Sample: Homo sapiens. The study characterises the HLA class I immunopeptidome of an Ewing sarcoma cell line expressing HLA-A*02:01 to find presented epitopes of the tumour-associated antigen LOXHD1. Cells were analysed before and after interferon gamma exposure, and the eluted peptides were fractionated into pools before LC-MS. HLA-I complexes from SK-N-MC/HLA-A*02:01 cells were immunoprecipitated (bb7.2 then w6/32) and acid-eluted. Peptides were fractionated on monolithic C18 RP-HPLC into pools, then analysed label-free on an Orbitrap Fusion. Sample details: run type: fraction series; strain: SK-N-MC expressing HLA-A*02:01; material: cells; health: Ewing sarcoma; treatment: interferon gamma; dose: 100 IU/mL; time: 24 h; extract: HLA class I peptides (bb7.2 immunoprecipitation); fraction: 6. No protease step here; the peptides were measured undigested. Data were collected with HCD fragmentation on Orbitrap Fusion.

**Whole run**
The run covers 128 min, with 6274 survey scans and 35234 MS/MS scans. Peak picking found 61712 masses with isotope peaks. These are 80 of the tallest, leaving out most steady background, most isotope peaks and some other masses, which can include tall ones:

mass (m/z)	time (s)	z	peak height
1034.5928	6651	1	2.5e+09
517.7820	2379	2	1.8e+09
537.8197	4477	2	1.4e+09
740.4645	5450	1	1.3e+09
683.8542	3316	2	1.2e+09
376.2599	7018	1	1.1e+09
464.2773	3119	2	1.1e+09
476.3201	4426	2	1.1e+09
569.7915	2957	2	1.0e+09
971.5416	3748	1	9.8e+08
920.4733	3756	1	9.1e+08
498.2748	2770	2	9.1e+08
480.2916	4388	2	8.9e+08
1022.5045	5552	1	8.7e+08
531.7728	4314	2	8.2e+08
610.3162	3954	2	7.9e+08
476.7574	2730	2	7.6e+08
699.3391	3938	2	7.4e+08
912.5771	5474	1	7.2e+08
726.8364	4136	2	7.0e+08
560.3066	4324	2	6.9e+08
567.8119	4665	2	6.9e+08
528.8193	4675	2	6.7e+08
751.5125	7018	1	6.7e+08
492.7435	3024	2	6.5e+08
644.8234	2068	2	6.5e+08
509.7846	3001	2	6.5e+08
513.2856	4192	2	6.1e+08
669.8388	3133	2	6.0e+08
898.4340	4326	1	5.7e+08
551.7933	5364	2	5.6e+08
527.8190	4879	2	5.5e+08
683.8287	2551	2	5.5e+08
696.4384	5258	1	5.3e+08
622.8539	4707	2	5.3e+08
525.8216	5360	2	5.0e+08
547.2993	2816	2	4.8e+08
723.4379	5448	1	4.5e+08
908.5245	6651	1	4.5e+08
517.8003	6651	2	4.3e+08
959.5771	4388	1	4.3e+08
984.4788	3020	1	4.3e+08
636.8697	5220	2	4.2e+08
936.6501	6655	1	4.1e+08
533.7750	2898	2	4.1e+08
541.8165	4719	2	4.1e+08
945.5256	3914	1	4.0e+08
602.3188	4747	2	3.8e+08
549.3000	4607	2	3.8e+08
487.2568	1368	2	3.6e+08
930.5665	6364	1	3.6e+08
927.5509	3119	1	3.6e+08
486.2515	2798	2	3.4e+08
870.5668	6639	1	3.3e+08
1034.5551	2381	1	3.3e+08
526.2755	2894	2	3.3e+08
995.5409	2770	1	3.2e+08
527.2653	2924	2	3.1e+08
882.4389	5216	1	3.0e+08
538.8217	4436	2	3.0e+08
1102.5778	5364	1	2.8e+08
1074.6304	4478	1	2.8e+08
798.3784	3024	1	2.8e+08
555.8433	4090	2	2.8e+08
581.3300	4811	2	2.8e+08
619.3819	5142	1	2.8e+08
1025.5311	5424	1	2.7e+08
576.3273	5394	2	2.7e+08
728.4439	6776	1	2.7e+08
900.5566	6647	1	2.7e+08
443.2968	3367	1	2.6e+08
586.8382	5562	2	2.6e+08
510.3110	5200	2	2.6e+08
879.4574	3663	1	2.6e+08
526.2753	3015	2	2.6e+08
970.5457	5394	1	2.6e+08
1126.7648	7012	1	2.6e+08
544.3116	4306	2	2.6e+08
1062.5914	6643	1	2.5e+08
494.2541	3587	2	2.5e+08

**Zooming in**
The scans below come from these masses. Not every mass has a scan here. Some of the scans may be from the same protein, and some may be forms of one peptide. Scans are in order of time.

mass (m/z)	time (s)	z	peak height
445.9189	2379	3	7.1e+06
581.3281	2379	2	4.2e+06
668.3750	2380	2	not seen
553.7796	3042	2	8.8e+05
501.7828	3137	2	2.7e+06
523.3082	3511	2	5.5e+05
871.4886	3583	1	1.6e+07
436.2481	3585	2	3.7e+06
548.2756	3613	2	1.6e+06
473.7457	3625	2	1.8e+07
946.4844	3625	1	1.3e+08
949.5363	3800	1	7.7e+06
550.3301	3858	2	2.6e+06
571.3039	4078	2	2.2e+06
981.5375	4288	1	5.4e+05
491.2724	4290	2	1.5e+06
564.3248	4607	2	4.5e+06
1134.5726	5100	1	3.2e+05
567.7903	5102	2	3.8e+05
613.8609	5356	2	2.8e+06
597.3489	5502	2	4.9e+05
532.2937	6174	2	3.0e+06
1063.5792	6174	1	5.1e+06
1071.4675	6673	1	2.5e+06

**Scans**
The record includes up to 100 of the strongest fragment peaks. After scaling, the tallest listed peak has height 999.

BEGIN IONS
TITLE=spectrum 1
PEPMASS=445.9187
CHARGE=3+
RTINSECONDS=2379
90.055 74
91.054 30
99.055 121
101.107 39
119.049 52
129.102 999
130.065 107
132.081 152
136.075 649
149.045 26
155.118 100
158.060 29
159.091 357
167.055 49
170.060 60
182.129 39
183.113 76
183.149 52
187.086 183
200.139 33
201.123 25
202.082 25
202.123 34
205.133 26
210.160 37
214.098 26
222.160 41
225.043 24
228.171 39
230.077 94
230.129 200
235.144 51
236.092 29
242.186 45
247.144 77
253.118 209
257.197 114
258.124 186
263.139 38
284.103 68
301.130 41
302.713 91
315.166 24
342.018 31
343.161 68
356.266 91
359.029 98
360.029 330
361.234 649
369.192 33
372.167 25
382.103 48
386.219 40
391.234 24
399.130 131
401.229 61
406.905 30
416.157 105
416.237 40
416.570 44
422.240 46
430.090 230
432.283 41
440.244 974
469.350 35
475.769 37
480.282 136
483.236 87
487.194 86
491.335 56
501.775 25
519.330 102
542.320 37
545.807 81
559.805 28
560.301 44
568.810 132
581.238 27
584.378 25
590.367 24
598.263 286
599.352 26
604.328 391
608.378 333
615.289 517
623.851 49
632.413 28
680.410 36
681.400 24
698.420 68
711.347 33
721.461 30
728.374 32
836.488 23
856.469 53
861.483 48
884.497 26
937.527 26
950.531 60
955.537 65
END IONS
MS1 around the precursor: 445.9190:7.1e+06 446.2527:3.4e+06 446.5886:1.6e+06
Assignments:
y1 90.055
a1 101.107
immonium Y 136.075
immonium W 159.091
b2-H2O 182.129
b2-NH3 183.113
b2 200.139
ND-CO internal 202.082
KV internal 228.171
ND internal 230.077
AW-CO internal 230.129
VY-CO internal 235.144
IK internal 242.186
y2 253.118
KK internal 257.197
AW internal 258.124
VY internal 263.139
WN internal 301.130
NDI internal 343.161
KKV internal 356.266
y6++ 361.234
b3-NH3 369.192
AWN internal 372.167
b3 386.219
KVY internal 391.234
WND internal 416.157
precursor-NH3+++ 440.244
IKKV internal 469.350
y8++ 475.769
y4 480.282
b4-NH3 483.236
AWND internal 487.194
KKVY internal 519.330
b9++ 542.320
y9-H2O++ 559.805
y9-NH3++ 560.301
y9++ 568.810
b5-NH3 598.263
y10++ 604.328
y5 608.378
b5 615.289
b10++ 623.851
b6-NH3 711.347
y6 721.461
b6 728.374
y7 836.488
b7 856.469
y8 950.531
Hits:
1) KAWNDIKKVYA, probability 99%
Protein: Large ribosomal subunit protein uL4 (RPL4, P36578)

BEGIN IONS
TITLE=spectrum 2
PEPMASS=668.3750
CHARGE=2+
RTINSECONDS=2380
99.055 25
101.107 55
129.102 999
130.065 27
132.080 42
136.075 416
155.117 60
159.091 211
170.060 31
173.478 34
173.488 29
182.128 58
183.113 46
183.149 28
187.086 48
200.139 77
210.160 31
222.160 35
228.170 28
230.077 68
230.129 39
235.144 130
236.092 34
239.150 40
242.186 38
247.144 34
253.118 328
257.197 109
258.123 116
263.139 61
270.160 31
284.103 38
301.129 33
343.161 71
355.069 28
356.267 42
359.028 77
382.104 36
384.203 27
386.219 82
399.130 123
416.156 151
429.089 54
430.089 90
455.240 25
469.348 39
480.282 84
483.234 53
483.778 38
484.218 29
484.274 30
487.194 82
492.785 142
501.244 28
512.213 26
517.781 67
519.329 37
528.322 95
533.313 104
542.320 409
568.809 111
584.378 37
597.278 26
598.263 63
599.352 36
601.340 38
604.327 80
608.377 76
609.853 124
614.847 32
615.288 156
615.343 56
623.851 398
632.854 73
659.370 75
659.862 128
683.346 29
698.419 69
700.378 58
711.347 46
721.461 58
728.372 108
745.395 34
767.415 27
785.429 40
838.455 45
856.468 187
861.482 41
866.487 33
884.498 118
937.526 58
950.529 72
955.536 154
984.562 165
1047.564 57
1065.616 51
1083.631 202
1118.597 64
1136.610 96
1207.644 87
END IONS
Same neutral mass as scan 1, at another charge and at about the same time. Recurring here: that scan's b10++, y2, y4, y5, y6, y8, y9++ and y10++.
Assignments:
a1 101.107
immonium Y 136.075
immonium W 159.091
b2-H2O 182.128
b2-NH3 183.113
b2 200.139
KV internal 228.170
ND internal 230.077
AW-CO internal 230.129
VY-CO internal 235.144
IK internal 242.186
y2 253.118
KK internal 257.197
AW internal 258.123
VY internal 263.139
WN internal 301.129
NDI internal 343.161
KKV internal 356.267
b3 386.219
WND internal 416.156
IKKV internal 469.348
y4 480.282
b4-NH3 483.234
b8-H2O++ 483.778
b8-NH3++ 484.274
AWND internal 487.194
b8++ 492.785
KKVY internal 519.329
b9-H2O++ 533.313
b9++ 542.320
y9++ 568.809
b5-H2O 597.278
b5-NH3 598.263
y10++ 604.327
y5 608.377
b10-H2O++ 614.847
b5 615.288
b10-NH3++ 615.343
b10++ 623.851
precursor-H2O++ 659.370
precursor-NH3++ 659.862
a6 700.378
b6-NH3 711.347
y6 721.461
b6 728.372
b7-H2O 838.455
b7 856.468
y8 950.529
b8 984.562
b9-H2O 1065.616
b9 1083.631
y9-H2O 1118.597
y9 1136.610
y10 1207.644
Hits:
1) KAWNDIKKVYA, probability 99%
Protein: Large ribosomal subunit protein uL4 (RPL4, P36578)

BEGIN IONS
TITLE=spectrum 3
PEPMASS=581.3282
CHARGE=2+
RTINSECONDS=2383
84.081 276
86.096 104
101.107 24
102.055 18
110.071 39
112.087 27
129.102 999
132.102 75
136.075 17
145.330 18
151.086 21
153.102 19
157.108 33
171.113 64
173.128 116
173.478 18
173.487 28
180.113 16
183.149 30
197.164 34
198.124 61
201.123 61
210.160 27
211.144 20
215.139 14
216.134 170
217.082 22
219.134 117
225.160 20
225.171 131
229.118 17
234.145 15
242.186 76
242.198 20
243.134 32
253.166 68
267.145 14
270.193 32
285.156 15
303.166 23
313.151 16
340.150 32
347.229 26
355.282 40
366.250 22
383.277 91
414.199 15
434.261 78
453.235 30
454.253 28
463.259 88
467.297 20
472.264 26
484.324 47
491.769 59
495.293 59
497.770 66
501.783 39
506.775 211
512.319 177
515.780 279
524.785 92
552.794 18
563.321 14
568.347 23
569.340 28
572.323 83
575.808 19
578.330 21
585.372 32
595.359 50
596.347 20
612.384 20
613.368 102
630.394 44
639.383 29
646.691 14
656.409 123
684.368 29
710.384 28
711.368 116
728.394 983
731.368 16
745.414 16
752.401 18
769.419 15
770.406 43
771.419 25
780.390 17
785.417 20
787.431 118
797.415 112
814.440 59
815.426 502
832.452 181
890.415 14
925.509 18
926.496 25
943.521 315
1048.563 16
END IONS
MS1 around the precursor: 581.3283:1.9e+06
Assignments:
immonium K-NH3 84.081
immonium L/I 86.096
immonium K 101.107
immonium E 102.055
immonium R-NH3 112.087
y1 132.102
SK-H2O internal 198.124
y2-H2O 201.123
LE-CO internal 215.139
SK internal 216.134
TD internal 217.082
y2 219.134
a2 242.198
LE internal 243.134
b2-NH3 253.166
b2 270.193
SKS-H2O internal 285.156
SKS internal 303.166
y3 347.229
a3 355.282
b3-NH3 366.250
b3 383.277
y4 434.261
b8-H2O++ 463.259
b8++ 472.264
a4 484.324
b4-NH3 495.293
b9-H2O++ 506.775
b4 512.319
b9++ 515.780
precursor-H2O++ 572.323
a5 585.372
b5-H2O 595.359
b5-NH3 596.347
b5 613.368
b6-H2O 710.384
b6-NH3 711.368
b6 728.394
a7 787.431
b7-H2O 797.415
b7 815.426
b8-H2O 925.509
b8-NH3 926.496
b8 943.521
Hits:
1) RLLETDSKSL, probability 99%
Protein: Ecotropic viral integration site 5 protein homolog (EVI5, O60447)

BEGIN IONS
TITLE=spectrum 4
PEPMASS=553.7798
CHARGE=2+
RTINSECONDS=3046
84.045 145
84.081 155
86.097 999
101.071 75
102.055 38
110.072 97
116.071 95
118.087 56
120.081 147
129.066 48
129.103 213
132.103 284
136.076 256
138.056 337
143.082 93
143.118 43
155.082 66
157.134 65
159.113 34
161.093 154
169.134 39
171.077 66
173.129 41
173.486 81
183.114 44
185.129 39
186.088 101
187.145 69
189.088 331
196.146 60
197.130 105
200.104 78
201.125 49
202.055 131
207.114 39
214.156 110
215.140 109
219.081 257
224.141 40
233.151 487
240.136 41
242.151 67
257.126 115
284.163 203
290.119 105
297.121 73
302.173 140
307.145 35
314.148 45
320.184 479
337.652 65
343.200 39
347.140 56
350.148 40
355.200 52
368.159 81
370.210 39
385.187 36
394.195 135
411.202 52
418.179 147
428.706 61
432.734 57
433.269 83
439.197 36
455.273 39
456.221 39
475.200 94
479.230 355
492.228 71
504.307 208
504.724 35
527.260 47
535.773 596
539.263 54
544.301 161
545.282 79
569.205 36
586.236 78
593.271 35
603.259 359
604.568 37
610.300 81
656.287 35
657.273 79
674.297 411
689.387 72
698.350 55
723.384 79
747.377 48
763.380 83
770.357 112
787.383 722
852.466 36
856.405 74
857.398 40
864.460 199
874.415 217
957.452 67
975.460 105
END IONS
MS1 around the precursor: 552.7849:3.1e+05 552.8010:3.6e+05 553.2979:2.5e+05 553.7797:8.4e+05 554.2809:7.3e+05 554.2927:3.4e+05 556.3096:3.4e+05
Assignments:
immonium Q-NH3 84.045
immonium L/I 86.097
immonium Q 101.071
y1 132.103
b2-CH4SO 155.082
AI-CO internal 157.134
ST-CO internal 161.093
ST-H2O internal 171.077
IS-CO internal 173.129
IS-H2O internal 183.114
AI internal 185.129
QG internal 186.088
ST internal 189.088
AQ internal 200.104
IS internal 201.125
y2-H2O 215.140
b2 219.081
y2 233.151
AQG internal 257.126
b3 290.119
y3-H2O 302.173
QGQ internal 314.148
y3 320.184
M(+15.99)AQ internal 347.140
GQAI internal 370.210
AQGQ internal 385.187
b5-CH4SO 411.202
b4 418.179
y4 433.269
b5 475.200
y5 504.307
b6-CH4SO 539.263
b6-NH3 586.236
b6 603.259
b7-CH4SO 610.300
b7-H2O 656.287
b7-NH3 657.273
b7 674.297
y7 689.387
b8-CH4SO 723.384
b8-NH3 770.357
b8 787.383
b9-H2O 856.405
b9 874.415
b10-H2O 957.452
b10 975.460
Hits:
1) AM(+15.99)AQGQAISTL, probability 99%
Protein: D-glucuronyl C5-epimerase (GLCE, O94923)

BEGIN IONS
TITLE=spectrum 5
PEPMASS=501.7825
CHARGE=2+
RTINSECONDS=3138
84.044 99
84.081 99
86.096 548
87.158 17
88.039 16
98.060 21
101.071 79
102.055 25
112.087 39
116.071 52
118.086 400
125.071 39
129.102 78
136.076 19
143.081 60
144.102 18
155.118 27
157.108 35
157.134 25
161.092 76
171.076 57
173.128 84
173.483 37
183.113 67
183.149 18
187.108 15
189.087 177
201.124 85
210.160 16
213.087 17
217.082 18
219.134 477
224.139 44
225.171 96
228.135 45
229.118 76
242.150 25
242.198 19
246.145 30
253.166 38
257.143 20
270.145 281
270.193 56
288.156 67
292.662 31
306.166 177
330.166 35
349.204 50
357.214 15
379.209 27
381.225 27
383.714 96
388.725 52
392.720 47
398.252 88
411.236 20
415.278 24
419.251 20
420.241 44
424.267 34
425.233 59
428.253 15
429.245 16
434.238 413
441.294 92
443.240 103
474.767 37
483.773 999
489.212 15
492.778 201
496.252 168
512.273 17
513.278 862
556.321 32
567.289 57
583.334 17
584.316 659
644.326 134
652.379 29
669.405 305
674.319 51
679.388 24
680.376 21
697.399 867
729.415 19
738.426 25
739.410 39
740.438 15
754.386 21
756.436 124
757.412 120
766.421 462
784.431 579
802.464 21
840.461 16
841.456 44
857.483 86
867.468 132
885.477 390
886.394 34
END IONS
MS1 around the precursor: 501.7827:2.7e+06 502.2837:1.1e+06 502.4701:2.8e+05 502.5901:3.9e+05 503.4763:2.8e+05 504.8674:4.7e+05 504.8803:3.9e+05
Assignments:
immonium Q-NH3 84.044
immonium L/I 86.096
immonium D 88.039
immonium Q 101.071
immonium R-NH3 112.087
y1 118.086
ST-CO internal 161.092
ST-H2O internal 171.076
ST internal 189.087
y2-H2O 201.124
y2 219.134
IQ internal 242.150
a2 242.198
b2-NH3 253.166
b4++ 257.143
b2 270.193
y3-H2O 288.156
b5++ 292.662
y3 306.166
b6++ 349.204
b3-NH3 381.225
b7-H2O++ 383.714
b7++ 392.720
b3 398.252
y4 419.251
b8-H2O++ 434.238
b8++ 443.240
precursor-H2O++ 492.778
b4-NH3 496.252
b4 513.278
a5 556.321
b5-NH3 567.289
b5 584.316
a6 669.405
b6-H2O 679.388
b6-NH3 680.376
b6 697.399
a7 756.436
b7-H2O 766.421
b7 784.431
a8 857.483
b8-H2O 867.468
b8 885.477
Hits:
1) RIQDALSTV, probability 99%
Protein: Eukaryotic translation initiation factor 3 subunit F (EIF3F, O00303)
Another precursor seems to contribute: KLDASEIQV (2+, m/z 501.78): y2 246.145, b3 357.214, b4 428.253, b6 644.326, b7 757.412

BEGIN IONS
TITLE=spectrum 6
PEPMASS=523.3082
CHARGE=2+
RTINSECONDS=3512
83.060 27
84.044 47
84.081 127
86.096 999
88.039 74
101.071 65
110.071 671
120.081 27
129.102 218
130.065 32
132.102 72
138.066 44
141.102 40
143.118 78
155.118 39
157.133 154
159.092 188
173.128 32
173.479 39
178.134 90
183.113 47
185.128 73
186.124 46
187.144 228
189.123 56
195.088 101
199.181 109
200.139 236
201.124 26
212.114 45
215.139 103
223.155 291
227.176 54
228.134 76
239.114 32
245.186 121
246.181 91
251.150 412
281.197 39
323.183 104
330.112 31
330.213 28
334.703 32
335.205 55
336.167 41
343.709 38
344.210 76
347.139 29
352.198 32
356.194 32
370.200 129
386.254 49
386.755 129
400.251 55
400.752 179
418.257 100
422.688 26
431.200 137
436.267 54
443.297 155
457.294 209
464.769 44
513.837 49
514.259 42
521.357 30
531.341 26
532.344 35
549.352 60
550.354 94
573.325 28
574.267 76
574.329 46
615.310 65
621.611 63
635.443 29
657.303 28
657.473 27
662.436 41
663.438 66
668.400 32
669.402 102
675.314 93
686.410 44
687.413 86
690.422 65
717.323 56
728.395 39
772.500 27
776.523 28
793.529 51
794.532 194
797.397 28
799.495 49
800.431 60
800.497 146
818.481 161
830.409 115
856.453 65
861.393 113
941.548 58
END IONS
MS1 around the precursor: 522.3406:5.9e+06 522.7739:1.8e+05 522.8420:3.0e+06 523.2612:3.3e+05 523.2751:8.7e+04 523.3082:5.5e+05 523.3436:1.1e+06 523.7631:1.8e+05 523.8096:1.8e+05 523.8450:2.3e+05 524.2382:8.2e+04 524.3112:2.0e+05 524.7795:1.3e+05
Assignments:
immonium Q-NH3 84.044
immonium K-NH3 84.081
immonium L/I 86.096
immonium Q 101.071
a2 200.139
b2 228.134
y2 246.181
b3 356.194
b8++ 464.769
b5 574.267
y6 690.422
b7 800.431
y7 818.481
Hits:
1) NIQAM(+15.99)IIKV, probability 65%
Protein: Diphthine--ammonia ligase (DPH6, Q7L8W6), if the peptide is right
Another precursor seems to contribute: HLHGKLILL (2+, m/z 522.34): y1 132.102, y2 245.186, b2 251.150, b5 573.325, b6 686.410, y7 793.529, b7 799.495

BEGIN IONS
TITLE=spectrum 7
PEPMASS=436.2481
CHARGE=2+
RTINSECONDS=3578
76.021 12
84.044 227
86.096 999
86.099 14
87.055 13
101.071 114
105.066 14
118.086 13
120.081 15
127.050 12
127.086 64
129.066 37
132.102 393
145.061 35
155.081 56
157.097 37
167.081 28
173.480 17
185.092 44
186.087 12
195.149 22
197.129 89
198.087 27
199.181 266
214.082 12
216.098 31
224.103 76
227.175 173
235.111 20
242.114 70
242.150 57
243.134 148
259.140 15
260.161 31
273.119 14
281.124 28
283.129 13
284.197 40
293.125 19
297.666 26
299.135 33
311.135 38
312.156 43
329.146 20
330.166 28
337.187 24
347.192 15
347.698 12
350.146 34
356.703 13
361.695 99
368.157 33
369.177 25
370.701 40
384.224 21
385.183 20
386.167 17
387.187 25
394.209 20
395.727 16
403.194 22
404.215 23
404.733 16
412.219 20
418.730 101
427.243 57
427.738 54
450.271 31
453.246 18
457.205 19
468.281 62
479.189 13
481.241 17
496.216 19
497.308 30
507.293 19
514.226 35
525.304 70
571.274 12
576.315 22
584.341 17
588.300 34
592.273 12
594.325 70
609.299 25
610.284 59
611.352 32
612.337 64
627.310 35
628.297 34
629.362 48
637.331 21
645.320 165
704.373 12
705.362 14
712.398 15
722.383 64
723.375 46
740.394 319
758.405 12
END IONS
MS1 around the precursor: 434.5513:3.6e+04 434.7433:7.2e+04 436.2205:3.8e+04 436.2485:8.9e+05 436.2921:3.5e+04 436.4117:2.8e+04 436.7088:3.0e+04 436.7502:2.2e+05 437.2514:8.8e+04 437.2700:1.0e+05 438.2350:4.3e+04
Assignments:
immonium Q-NH3 84.044
immonium L/I 86.096
immonium Q 101.071
SG-H2O internal 127.050
GP-CO internal 127.086
y1 132.102
SG internal 145.061
GP internal 155.081
PS-CO internal 157.097
PS-H2O internal 167.081
PS internal 185.092
SQ-H2O internal 198.087
a2 199.181
SQ internal 216.098
GPS-H2O internal 224.103
b2 227.175
GPS internal 242.114
y2-H2O 242.150
y2-NH3 243.134
y2 260.161
GSQ internal 273.119
b3 284.197
GPSG internal 299.135
PSGS internal 329.146
y3-NH3 330.166
y3 347.192
y4-NH3 387.187
y4 404.215
precursor-H2O++ 427.243
precursor-NH3++ 427.738
b5-H2O 450.271
PSGSQ internal 457.205
b5 468.281
a6 497.308
b6-H2O 507.293
b6 525.304
y6-NH3 571.274
a7 584.341
y6 588.300
b7-H2O 594.325
b7 612.337
y7-H2O 627.310
y7-NH3 628.297
y7 645.320
a8 712.398
b8-H2O 722.383
b8-NH3 723.375
b8 740.394
y8 758.405
Hits:
1) ILGPSGSQL, probability 99%
Protein: Mitogen-activated protein kinase 6 (MAPK6, Q16659)

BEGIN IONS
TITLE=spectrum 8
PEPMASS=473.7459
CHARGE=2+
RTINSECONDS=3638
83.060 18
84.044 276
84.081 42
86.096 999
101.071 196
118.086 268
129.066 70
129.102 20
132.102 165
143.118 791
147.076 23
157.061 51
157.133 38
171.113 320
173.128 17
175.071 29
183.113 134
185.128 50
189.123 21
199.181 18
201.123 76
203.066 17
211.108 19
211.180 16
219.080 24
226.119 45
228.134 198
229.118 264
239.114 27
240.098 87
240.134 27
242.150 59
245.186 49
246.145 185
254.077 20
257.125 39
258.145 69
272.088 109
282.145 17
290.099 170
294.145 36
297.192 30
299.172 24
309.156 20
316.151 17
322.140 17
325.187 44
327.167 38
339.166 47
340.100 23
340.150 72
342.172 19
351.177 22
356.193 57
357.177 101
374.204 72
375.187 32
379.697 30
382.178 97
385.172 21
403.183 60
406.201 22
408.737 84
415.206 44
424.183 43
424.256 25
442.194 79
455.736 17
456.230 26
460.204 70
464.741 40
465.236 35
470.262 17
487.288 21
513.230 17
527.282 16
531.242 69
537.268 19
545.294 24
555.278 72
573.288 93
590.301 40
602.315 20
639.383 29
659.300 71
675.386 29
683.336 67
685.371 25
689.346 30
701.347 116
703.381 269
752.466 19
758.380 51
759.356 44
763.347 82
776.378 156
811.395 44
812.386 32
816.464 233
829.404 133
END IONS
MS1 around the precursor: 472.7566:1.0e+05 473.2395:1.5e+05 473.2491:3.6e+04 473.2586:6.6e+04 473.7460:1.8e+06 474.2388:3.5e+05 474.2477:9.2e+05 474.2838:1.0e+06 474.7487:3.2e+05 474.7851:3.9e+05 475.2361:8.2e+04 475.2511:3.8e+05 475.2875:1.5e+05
Assignments:
immonium Q-NH3 84.044
immonium L/I 86.096
immonium Q 101.071
y1 118.086
a2 143.118
SS-CO internal 147.076
SS-H2O internal 157.061
b2 171.113
LS-CO internal 173.128
SS internal 175.071
LS-H2O internal 183.113
LS internal 201.123
SD internal 203.066
y2-H2O 228.134
y2-NH3 229.118
b3-H2O 240.134
LQ internal 242.150
y2 246.145
QQ internal 257.125
b3 258.145
SSD-H2O internal 272.088
SSD internal 290.099
SDL internal 316.151
b4-H2O 327.167
y3-H2O 356.193
y3-NH3 357.177
y3 374.204
LSSD internal 403.183
b5-H2O 442.194
b5 460.204
precursor-H2O++ 464.741
precursor-NH3++ 465.236
y4-NH3 470.262
y4 487.288
a6 545.294
b6-H2O 555.278
b6 573.288
y5 602.315
b7-H2O 683.336
y6 689.346
b7 701.347
y7-NH3 759.356
y7 776.378
b8-H2O 811.395
b8-NH3 812.386
b8 829.404
Hits:
1) GLSSDLQQV, probability 99%
Protein: Eukaryotic translation initiation factor 3 subunit F (EIF3F, O00303)

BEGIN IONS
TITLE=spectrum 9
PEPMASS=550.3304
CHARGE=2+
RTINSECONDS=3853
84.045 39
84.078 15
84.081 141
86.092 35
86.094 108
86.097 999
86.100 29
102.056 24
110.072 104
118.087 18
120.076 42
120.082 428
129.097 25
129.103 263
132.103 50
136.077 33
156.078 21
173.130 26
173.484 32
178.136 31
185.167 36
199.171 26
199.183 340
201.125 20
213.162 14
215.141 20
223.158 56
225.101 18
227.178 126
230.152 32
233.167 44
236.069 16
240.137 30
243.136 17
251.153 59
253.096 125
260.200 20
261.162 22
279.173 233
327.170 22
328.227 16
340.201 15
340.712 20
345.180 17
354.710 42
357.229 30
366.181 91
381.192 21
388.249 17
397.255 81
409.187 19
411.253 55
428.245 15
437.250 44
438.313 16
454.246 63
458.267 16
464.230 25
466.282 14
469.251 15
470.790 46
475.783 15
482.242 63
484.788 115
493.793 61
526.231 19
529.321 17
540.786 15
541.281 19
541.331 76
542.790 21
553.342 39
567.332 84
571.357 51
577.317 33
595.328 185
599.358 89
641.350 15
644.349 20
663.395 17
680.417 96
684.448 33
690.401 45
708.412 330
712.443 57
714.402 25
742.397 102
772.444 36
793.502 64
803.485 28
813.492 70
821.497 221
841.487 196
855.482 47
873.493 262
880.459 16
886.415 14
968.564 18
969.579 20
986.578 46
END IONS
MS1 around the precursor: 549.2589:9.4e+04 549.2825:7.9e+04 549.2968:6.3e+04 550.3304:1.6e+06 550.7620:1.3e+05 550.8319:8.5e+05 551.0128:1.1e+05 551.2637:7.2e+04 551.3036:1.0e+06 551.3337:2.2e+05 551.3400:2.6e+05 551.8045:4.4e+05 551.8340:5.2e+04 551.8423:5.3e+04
Assignments:
immonium K-NH3 84.081
immonium L/I 86.097
immonium H 110.072
immonium F 120.082
y1 132.103
a2 199.183
LT internal 215.141
HI-CO internal 223.158
DH-CO internal 225.101
b2 227.178
TK internal 230.152
HI internal 251.153
DH internal 253.096
y2-H2O 261.162
y2 279.173
TKD-H2O internal 327.170
b3 328.227
TKD internal 345.180
b6++ 354.710
DHI internal 366.181
KDH internal 381.192
b7++ 411.253
y7-H2O++ 428.245
y7++ 437.250
b4-H2O 438.313
LTKD internal 458.267
b8-H2O++ 475.783
TKDH internal 482.242
b8++ 484.788
y8++ 493.793
y4 529.321
precursor-H2O++ 541.331
b5-H2O 553.342
b5 571.357
y5 644.349
a6 680.417
b6-H2O 690.401
b6 708.412
y6 772.444
a7 793.502
b7-H2O 803.485
b7 821.497
y7-H2O 855.482
y7 873.493
b8 968.564
y8 986.578
Hits:
1) LLTKDHIFL, probability 99%
Protein: D-glucuronyl C5-epimerase (GLCE, O94923)

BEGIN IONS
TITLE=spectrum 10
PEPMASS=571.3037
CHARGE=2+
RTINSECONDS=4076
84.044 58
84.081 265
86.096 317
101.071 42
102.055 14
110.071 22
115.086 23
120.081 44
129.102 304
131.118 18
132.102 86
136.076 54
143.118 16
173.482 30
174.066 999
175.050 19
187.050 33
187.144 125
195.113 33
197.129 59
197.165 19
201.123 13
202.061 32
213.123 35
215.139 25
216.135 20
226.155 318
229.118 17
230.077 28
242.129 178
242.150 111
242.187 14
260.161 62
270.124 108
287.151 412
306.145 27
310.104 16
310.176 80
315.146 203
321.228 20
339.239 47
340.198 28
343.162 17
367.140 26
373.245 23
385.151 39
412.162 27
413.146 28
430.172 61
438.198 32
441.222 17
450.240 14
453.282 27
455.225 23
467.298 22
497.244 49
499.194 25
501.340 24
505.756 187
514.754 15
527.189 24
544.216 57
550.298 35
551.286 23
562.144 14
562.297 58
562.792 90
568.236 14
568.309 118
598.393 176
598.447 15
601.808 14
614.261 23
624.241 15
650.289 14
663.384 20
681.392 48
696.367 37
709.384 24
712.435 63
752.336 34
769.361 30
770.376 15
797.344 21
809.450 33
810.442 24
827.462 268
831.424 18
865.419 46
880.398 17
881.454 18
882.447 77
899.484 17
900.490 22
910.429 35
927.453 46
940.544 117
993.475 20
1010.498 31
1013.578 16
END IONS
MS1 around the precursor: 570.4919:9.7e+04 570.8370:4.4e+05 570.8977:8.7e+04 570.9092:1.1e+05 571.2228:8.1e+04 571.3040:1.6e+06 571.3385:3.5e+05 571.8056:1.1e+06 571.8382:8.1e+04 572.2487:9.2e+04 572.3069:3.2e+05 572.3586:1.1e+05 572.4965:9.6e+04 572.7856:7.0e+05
Assignments:
immonium E-H2O 84.044
immonium K-NH3 84.081
immonium L/I 86.096
immonium Q 101.071
immonium E 102.055
y1 132.102
b2 226.155
y2-H2O 242.150
y2 260.161
b3-H2O 321.228
b3 339.239
NEW-H2O internal 412.162
NEW internal 430.172
b4 453.282
b8-NH3++ 497.244
b8++ 505.756
NNEW internal 544.216
b5-NH3 550.298
precursor-H2O++ 562.297
precursor-NH3++ 562.792
b6 696.367
b7-NH3 865.419
b7 882.447
b8-NH3 993.475
b8 1010.498
Hits:
1) KPLNNEWQL, probability 90%
Protein: Cap-specific mRNA (nucleoside-2'-O-)-methyltransferase 2 (CMTR2, Q8IYT2)

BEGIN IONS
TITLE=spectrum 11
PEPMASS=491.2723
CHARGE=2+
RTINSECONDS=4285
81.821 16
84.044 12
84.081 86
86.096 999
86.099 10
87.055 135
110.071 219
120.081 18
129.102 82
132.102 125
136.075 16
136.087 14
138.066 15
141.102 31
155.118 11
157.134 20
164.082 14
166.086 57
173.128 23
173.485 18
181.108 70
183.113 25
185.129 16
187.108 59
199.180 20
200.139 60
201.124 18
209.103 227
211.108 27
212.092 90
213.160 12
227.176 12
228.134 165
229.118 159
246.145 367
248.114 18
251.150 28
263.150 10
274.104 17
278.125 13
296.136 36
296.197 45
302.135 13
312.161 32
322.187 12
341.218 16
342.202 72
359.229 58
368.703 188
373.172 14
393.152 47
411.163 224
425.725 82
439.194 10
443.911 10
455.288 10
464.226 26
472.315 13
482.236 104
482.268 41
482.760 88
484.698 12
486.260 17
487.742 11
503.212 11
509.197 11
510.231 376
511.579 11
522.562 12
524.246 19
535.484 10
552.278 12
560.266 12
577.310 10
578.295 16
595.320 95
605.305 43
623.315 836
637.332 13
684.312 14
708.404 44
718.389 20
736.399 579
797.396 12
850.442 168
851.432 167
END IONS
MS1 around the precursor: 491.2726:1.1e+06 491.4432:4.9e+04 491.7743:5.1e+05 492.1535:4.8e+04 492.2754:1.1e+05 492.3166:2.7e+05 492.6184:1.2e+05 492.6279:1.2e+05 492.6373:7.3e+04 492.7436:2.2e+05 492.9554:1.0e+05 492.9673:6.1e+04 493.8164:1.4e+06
Assignments:
immonium L/I 86.096
immonium N 87.055
immonium H 110.071
y1 132.102
a2 181.108
LL-CO internal 199.180
b2 209.103
VL internal 213.160
LL internal 227.176
y2-H2O 228.134
y2-NH3 229.118
y2 246.145
ASD internal 274.104
b3-H2O 278.125
b3 296.136
SDV internal 302.135
b6++ 312.161
y3-H2O 341.218
y3-NH3 342.202
y3 359.229
b7++ 368.703
ASDV internal 373.172
b4-H2O 393.152
b4 411.163
b8++ 425.725
y4-NH3 455.288
y4 472.315
a5 482.236
precursor-H2O++ 482.268
precursor-NH3++ 482.760
b5 510.231
a6 595.320
b6-H2O 605.305
b6 623.315
a7 708.404
b7-H2O 718.389
b7 736.399
b8 850.442
Hits:
1) HASDVLLNL, probability 99%
Protein: B-cell lymphoma 6 protein (BCL6, P41182)

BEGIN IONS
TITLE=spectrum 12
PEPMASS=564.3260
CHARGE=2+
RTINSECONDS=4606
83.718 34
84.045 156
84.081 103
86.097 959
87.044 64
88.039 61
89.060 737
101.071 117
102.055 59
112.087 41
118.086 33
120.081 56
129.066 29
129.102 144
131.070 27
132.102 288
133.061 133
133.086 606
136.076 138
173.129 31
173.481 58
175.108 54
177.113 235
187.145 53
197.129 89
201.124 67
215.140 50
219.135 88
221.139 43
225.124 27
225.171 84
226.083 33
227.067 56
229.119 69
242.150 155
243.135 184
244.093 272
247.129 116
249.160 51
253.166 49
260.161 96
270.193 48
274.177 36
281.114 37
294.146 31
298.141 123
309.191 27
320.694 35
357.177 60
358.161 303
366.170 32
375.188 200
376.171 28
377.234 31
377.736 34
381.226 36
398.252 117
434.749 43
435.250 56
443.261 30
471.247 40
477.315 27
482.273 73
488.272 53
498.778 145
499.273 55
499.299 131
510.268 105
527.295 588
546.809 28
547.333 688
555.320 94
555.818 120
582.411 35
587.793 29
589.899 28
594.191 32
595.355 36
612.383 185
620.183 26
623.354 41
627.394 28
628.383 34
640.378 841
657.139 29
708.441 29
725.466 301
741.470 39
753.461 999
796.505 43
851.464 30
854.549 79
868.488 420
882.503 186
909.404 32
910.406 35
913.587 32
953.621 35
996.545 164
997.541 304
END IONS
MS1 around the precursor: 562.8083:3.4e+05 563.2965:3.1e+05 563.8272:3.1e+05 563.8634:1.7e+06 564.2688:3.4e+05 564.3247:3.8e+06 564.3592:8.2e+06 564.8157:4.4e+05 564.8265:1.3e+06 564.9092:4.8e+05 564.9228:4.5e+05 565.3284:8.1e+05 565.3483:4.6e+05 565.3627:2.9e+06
Assignments:
immonium E-H2O 84.045
immonium L/I 86.097
immonium D 88.039
immonium Q 101.071
immonium E 102.055
immonium R-NH3 112.087
y1 132.102
ID-CO internal 201.124
ID internal 229.119
y2-H2O 242.150
y2-NH3 243.135
DQ internal 244.093
b2-NH3 253.166
y2 260.161
b2 270.193
b5++ 320.694
y3-H2O 357.177
y3-NH3 358.161
y3 375.188
b6++ 377.234
b3-NH3 381.226
b3 398.252
b7++ 434.749
y4-NH3 471.247
y4 488.272
b8++ 498.778
a4 499.299
b4-NH3 510.268
b4 527.295
precursor-H2O++ 555.320
precursor-NH3++ 555.818
a5 612.383
b5-NH3 623.354
b5 640.378
a6 725.466
b6 753.461
b7-NH3 851.464
b7 868.488
b8 996.545
Hits:
1) RLQELIDQL, probability 99%
Protein: N-terminal EF-hand calcium-binding protein 3 (NECAB3, Q96P71)

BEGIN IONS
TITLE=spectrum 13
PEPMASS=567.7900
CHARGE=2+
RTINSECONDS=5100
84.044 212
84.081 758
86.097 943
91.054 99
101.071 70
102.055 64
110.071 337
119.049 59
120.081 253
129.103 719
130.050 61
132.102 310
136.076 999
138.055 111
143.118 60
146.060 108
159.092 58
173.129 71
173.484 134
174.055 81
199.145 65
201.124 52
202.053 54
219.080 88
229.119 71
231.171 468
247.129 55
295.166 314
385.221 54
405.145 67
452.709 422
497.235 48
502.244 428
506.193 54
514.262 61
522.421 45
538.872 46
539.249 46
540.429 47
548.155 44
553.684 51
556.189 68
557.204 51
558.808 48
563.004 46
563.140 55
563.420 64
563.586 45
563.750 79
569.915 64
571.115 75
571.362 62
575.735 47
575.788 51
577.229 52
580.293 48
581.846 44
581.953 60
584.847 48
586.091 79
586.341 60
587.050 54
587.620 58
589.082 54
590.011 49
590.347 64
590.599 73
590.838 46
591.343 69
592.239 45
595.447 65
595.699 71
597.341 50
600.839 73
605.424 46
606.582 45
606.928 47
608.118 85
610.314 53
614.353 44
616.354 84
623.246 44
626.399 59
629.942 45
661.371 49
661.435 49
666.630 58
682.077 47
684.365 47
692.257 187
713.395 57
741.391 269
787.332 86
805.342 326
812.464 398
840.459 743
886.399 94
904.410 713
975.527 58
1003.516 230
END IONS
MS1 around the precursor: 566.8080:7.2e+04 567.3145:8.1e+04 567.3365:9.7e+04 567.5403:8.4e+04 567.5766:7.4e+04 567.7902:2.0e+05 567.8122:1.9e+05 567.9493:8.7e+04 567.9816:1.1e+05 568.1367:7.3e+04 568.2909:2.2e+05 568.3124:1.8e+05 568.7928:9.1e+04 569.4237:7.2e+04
Assignments:
immonium L/I 86.097
y1 132.102
b2 219.080
y2 231.171
b4 405.145
b5 506.193
b6 577.229
b7 692.257
b8-H2O 787.332
b8 805.342
b9-H2O 886.399
b9 904.410
Hits:
1) AM(+15.99)ADTADLVVL, probability 99%
Protein: DNA ligase 3 (LIG3, P49916)

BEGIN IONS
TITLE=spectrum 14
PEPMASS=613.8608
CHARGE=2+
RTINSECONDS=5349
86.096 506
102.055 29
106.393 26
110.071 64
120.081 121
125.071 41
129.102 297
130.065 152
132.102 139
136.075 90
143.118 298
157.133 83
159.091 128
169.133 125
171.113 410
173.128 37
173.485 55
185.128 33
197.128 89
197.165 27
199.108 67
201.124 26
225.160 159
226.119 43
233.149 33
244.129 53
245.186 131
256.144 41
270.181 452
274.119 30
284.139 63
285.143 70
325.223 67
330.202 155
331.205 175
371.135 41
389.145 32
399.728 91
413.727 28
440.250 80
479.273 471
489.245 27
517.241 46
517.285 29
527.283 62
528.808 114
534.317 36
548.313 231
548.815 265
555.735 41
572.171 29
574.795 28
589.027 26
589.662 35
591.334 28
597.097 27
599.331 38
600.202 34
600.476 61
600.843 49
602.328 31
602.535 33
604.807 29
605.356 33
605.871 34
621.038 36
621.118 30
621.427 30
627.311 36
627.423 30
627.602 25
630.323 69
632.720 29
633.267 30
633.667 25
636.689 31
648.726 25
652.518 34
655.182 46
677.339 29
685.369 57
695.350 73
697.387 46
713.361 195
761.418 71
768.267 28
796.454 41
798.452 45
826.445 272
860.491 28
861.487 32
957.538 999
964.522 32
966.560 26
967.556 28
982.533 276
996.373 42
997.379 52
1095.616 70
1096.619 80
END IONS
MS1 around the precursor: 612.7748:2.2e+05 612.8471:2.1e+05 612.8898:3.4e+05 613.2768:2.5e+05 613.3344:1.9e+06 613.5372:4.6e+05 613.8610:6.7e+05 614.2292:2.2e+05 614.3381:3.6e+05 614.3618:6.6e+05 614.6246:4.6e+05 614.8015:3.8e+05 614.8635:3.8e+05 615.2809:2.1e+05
Assignments:
immonium L/I 86.096
y1 132.102
a2 143.118
immonium W 159.091
VP-CO internal 169.133
b2 171.113
VP internal 197.128
KD internal 244.129
y2 245.186
b3 270.181
SW internal 274.119
PVK internal 325.223
DSW-H2O internal 371.135
DSW internal 389.145
PVKD internal 440.250
y8++ 479.273
KDSW internal 517.241
PVKDS internal 527.283
y9++ 528.808
b10++ 548.313
b10++ isotope 548.815
PVKDSW internal 713.361
y6 761.418
b8 796.454
y7 860.491
y8 957.538
b9-H2O 964.522
b9 982.533
b10 1095.616
b10 isotope 1096.619
Hits:
1) GLVPVKDSWLL, probability 99%
Protein: RE1-silencing transcription factor (REST, Q13127)

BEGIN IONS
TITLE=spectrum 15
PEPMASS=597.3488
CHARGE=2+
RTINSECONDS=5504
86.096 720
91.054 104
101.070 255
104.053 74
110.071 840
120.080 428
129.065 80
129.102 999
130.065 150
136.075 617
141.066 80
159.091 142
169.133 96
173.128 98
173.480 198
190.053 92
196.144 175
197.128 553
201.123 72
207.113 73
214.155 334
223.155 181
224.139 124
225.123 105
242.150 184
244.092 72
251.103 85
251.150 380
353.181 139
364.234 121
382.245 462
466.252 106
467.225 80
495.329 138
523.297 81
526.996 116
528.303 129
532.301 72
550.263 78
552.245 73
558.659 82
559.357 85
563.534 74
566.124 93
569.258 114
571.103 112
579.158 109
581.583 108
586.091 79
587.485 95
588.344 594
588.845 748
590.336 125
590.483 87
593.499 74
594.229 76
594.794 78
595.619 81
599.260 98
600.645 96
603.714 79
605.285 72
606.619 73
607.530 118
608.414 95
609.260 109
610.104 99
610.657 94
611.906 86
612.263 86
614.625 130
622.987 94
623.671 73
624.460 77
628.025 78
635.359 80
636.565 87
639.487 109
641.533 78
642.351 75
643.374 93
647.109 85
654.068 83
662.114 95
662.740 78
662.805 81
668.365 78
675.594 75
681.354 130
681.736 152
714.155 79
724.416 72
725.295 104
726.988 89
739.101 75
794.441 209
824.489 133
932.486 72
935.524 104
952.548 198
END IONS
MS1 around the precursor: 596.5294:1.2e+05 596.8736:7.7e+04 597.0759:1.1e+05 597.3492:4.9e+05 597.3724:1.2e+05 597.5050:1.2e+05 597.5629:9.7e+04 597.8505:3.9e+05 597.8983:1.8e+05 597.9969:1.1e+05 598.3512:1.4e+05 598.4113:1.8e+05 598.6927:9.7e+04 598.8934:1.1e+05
Assignments:
immonium L/I 86.096
a1 101.070
immonium H 110.071
a2 214.155
b2-H2O 224.139
b2-NH3 225.123
b2 242.150
b3-NH3 353.181
y3-H2O 364.234
y3 382.245
b8-H2O++ 466.252
b4-H2O 467.225
y4 495.329
b5-NH3 569.258
precursor-H2O++ 588.344
precursor-H2O++ isotope 588.845
y5 608.414
b6-H2O 681.354
b7-H2O 794.441
y7 824.489
b8-NH3 932.486
y8-NH3 935.524
y8 952.548
Hits:
1) QLQDTLIHLI, probability 99%
Protein: mRNA-decapping enzyme 1A (DCP1A, Q9NPI6)

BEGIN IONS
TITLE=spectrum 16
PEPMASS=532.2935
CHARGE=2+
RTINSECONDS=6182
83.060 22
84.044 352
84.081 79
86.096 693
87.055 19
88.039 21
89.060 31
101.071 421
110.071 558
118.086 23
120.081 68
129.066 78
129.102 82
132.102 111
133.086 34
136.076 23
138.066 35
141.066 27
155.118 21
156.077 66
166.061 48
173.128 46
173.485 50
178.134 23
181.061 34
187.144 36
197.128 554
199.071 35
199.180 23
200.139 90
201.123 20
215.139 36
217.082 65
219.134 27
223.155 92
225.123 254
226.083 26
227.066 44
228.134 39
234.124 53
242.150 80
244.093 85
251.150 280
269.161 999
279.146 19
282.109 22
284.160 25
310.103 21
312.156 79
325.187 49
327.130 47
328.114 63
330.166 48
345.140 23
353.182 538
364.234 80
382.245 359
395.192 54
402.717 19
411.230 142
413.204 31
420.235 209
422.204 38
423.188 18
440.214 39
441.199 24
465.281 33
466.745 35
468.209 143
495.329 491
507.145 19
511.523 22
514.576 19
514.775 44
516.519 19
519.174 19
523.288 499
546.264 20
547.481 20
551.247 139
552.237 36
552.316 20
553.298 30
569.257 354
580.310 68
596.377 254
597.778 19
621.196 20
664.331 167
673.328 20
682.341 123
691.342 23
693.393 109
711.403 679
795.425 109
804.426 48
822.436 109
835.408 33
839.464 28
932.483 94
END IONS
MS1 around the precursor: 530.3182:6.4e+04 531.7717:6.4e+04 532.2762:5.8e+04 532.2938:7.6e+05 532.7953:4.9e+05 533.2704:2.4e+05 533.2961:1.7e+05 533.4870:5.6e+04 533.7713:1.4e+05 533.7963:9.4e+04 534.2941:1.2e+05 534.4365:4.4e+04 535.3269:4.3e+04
Assignments:
a1 84.044
immonium L/I 86.096
immonium D 88.039
immonium Q 101.071
immonium H 110.071
y1 132.102
TL-CO internal 187.144
a2 197.128
DT-H2O internal 199.071
TL internal 215.139
DT internal 217.082
b2 225.123
LQ internal 242.150
QD internal 244.093
y2-H2O 251.150
y2 269.161
DTL-H2O internal 312.156
a3 325.187
QDT-H2O internal 327.130
DTL internal 330.166
QDT internal 345.140
b3 353.182
y3-H2O 364.234
y3 382.245
y7-H2O++ 411.230
y7++ 420.235
a4 440.214
TLIH internal 465.281
b8++ 466.745
b4 468.209
y4 495.329
precursor-H2O++ 523.288
b5-H2O 551.247
b5 569.257
y5 596.377
b6-H2O 664.331
b6 682.341
y6-H2O 693.393
y6 711.403
b7 795.425
y7-NH3 822.436
y7 839.464
b8 932.483
Hits:
1) (-17.03)-QLQDTLIHL, probability 99%
Protein: mRNA-decapping enzyme 1A (DCP1A, Q9NPI6)

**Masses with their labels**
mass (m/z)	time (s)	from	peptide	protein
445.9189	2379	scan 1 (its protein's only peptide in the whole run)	KAWNDIKKVYA	RPL4 (rests on one peptide)
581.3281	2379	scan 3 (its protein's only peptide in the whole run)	RLLETDSKSL	EVI5 (rests on one peptide)
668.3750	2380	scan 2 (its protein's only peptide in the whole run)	KAWNDIKKVYA	RPL4 (rests on one peptide)
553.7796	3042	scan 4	AM(+15.99)AQGQAISTL	GLCE
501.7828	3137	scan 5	RIQDALSTV	EIF3F
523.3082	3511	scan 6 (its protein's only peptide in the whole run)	NIQAM(+15.99)IIKV (uncertain)	DPH6, if the peptide is right (rests on one peptide)
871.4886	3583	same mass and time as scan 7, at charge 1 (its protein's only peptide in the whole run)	ILGPSGSQL	MAPK6 (rests on one peptide)
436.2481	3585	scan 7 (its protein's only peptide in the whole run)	ILGPSGSQL	MAPK6 (rests on one peptide)
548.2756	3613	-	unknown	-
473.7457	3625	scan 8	GLSSDLQQV	EIF3F
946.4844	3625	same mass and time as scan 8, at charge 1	GLSSDLQQV	EIF3F
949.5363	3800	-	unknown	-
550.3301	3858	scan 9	LLTKDHIFL	GLCE
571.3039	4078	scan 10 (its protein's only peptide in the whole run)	KPLNNEWQL	CMTR2 (rests on one peptide)
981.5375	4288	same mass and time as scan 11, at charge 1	HASDVLLNL	BCL6
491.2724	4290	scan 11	HASDVLLNL	BCL6
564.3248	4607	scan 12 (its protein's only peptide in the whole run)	RLQELIDQL	NECAB3 (rests on one peptide)
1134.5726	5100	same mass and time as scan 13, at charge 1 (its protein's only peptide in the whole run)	AM(+15.99)ADTADLVVL	LIG3 (rests on one peptide)
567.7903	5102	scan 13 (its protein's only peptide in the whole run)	AM(+15.99)ADTADLVVL	LIG3 (rests on one peptide)
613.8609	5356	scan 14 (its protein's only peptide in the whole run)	GLVPVKDSWLL	REST (rests on one peptide)
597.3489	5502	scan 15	QLQDTLIHLI	DCP1A
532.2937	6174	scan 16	(-17.03)-QLQDTLIHL	DCP1A
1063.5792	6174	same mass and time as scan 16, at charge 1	(-17.03)-QLQDTLIHL	DCP1A
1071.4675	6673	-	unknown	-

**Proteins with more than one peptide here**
- Scans 4 and 9: 2 peptides of D-glucuronyl C5-epimerase (GLCE, O94923). These scans cover residues 444-454 and 459-467 of its 617 residues.
- Scans 5 and 8: 2 peptides of Eukaryotic translation initiation factor 3 subunit F (EIF3F, O00303). These scans cover residues 264-272 and 278-286 of its 357 residues.
- Scans 15 and 16: 2 peptides of mRNA-decapping enzyme 1A (DCP1A, Q9NPI6). These scans cover residues 546-555 of its 582 residues.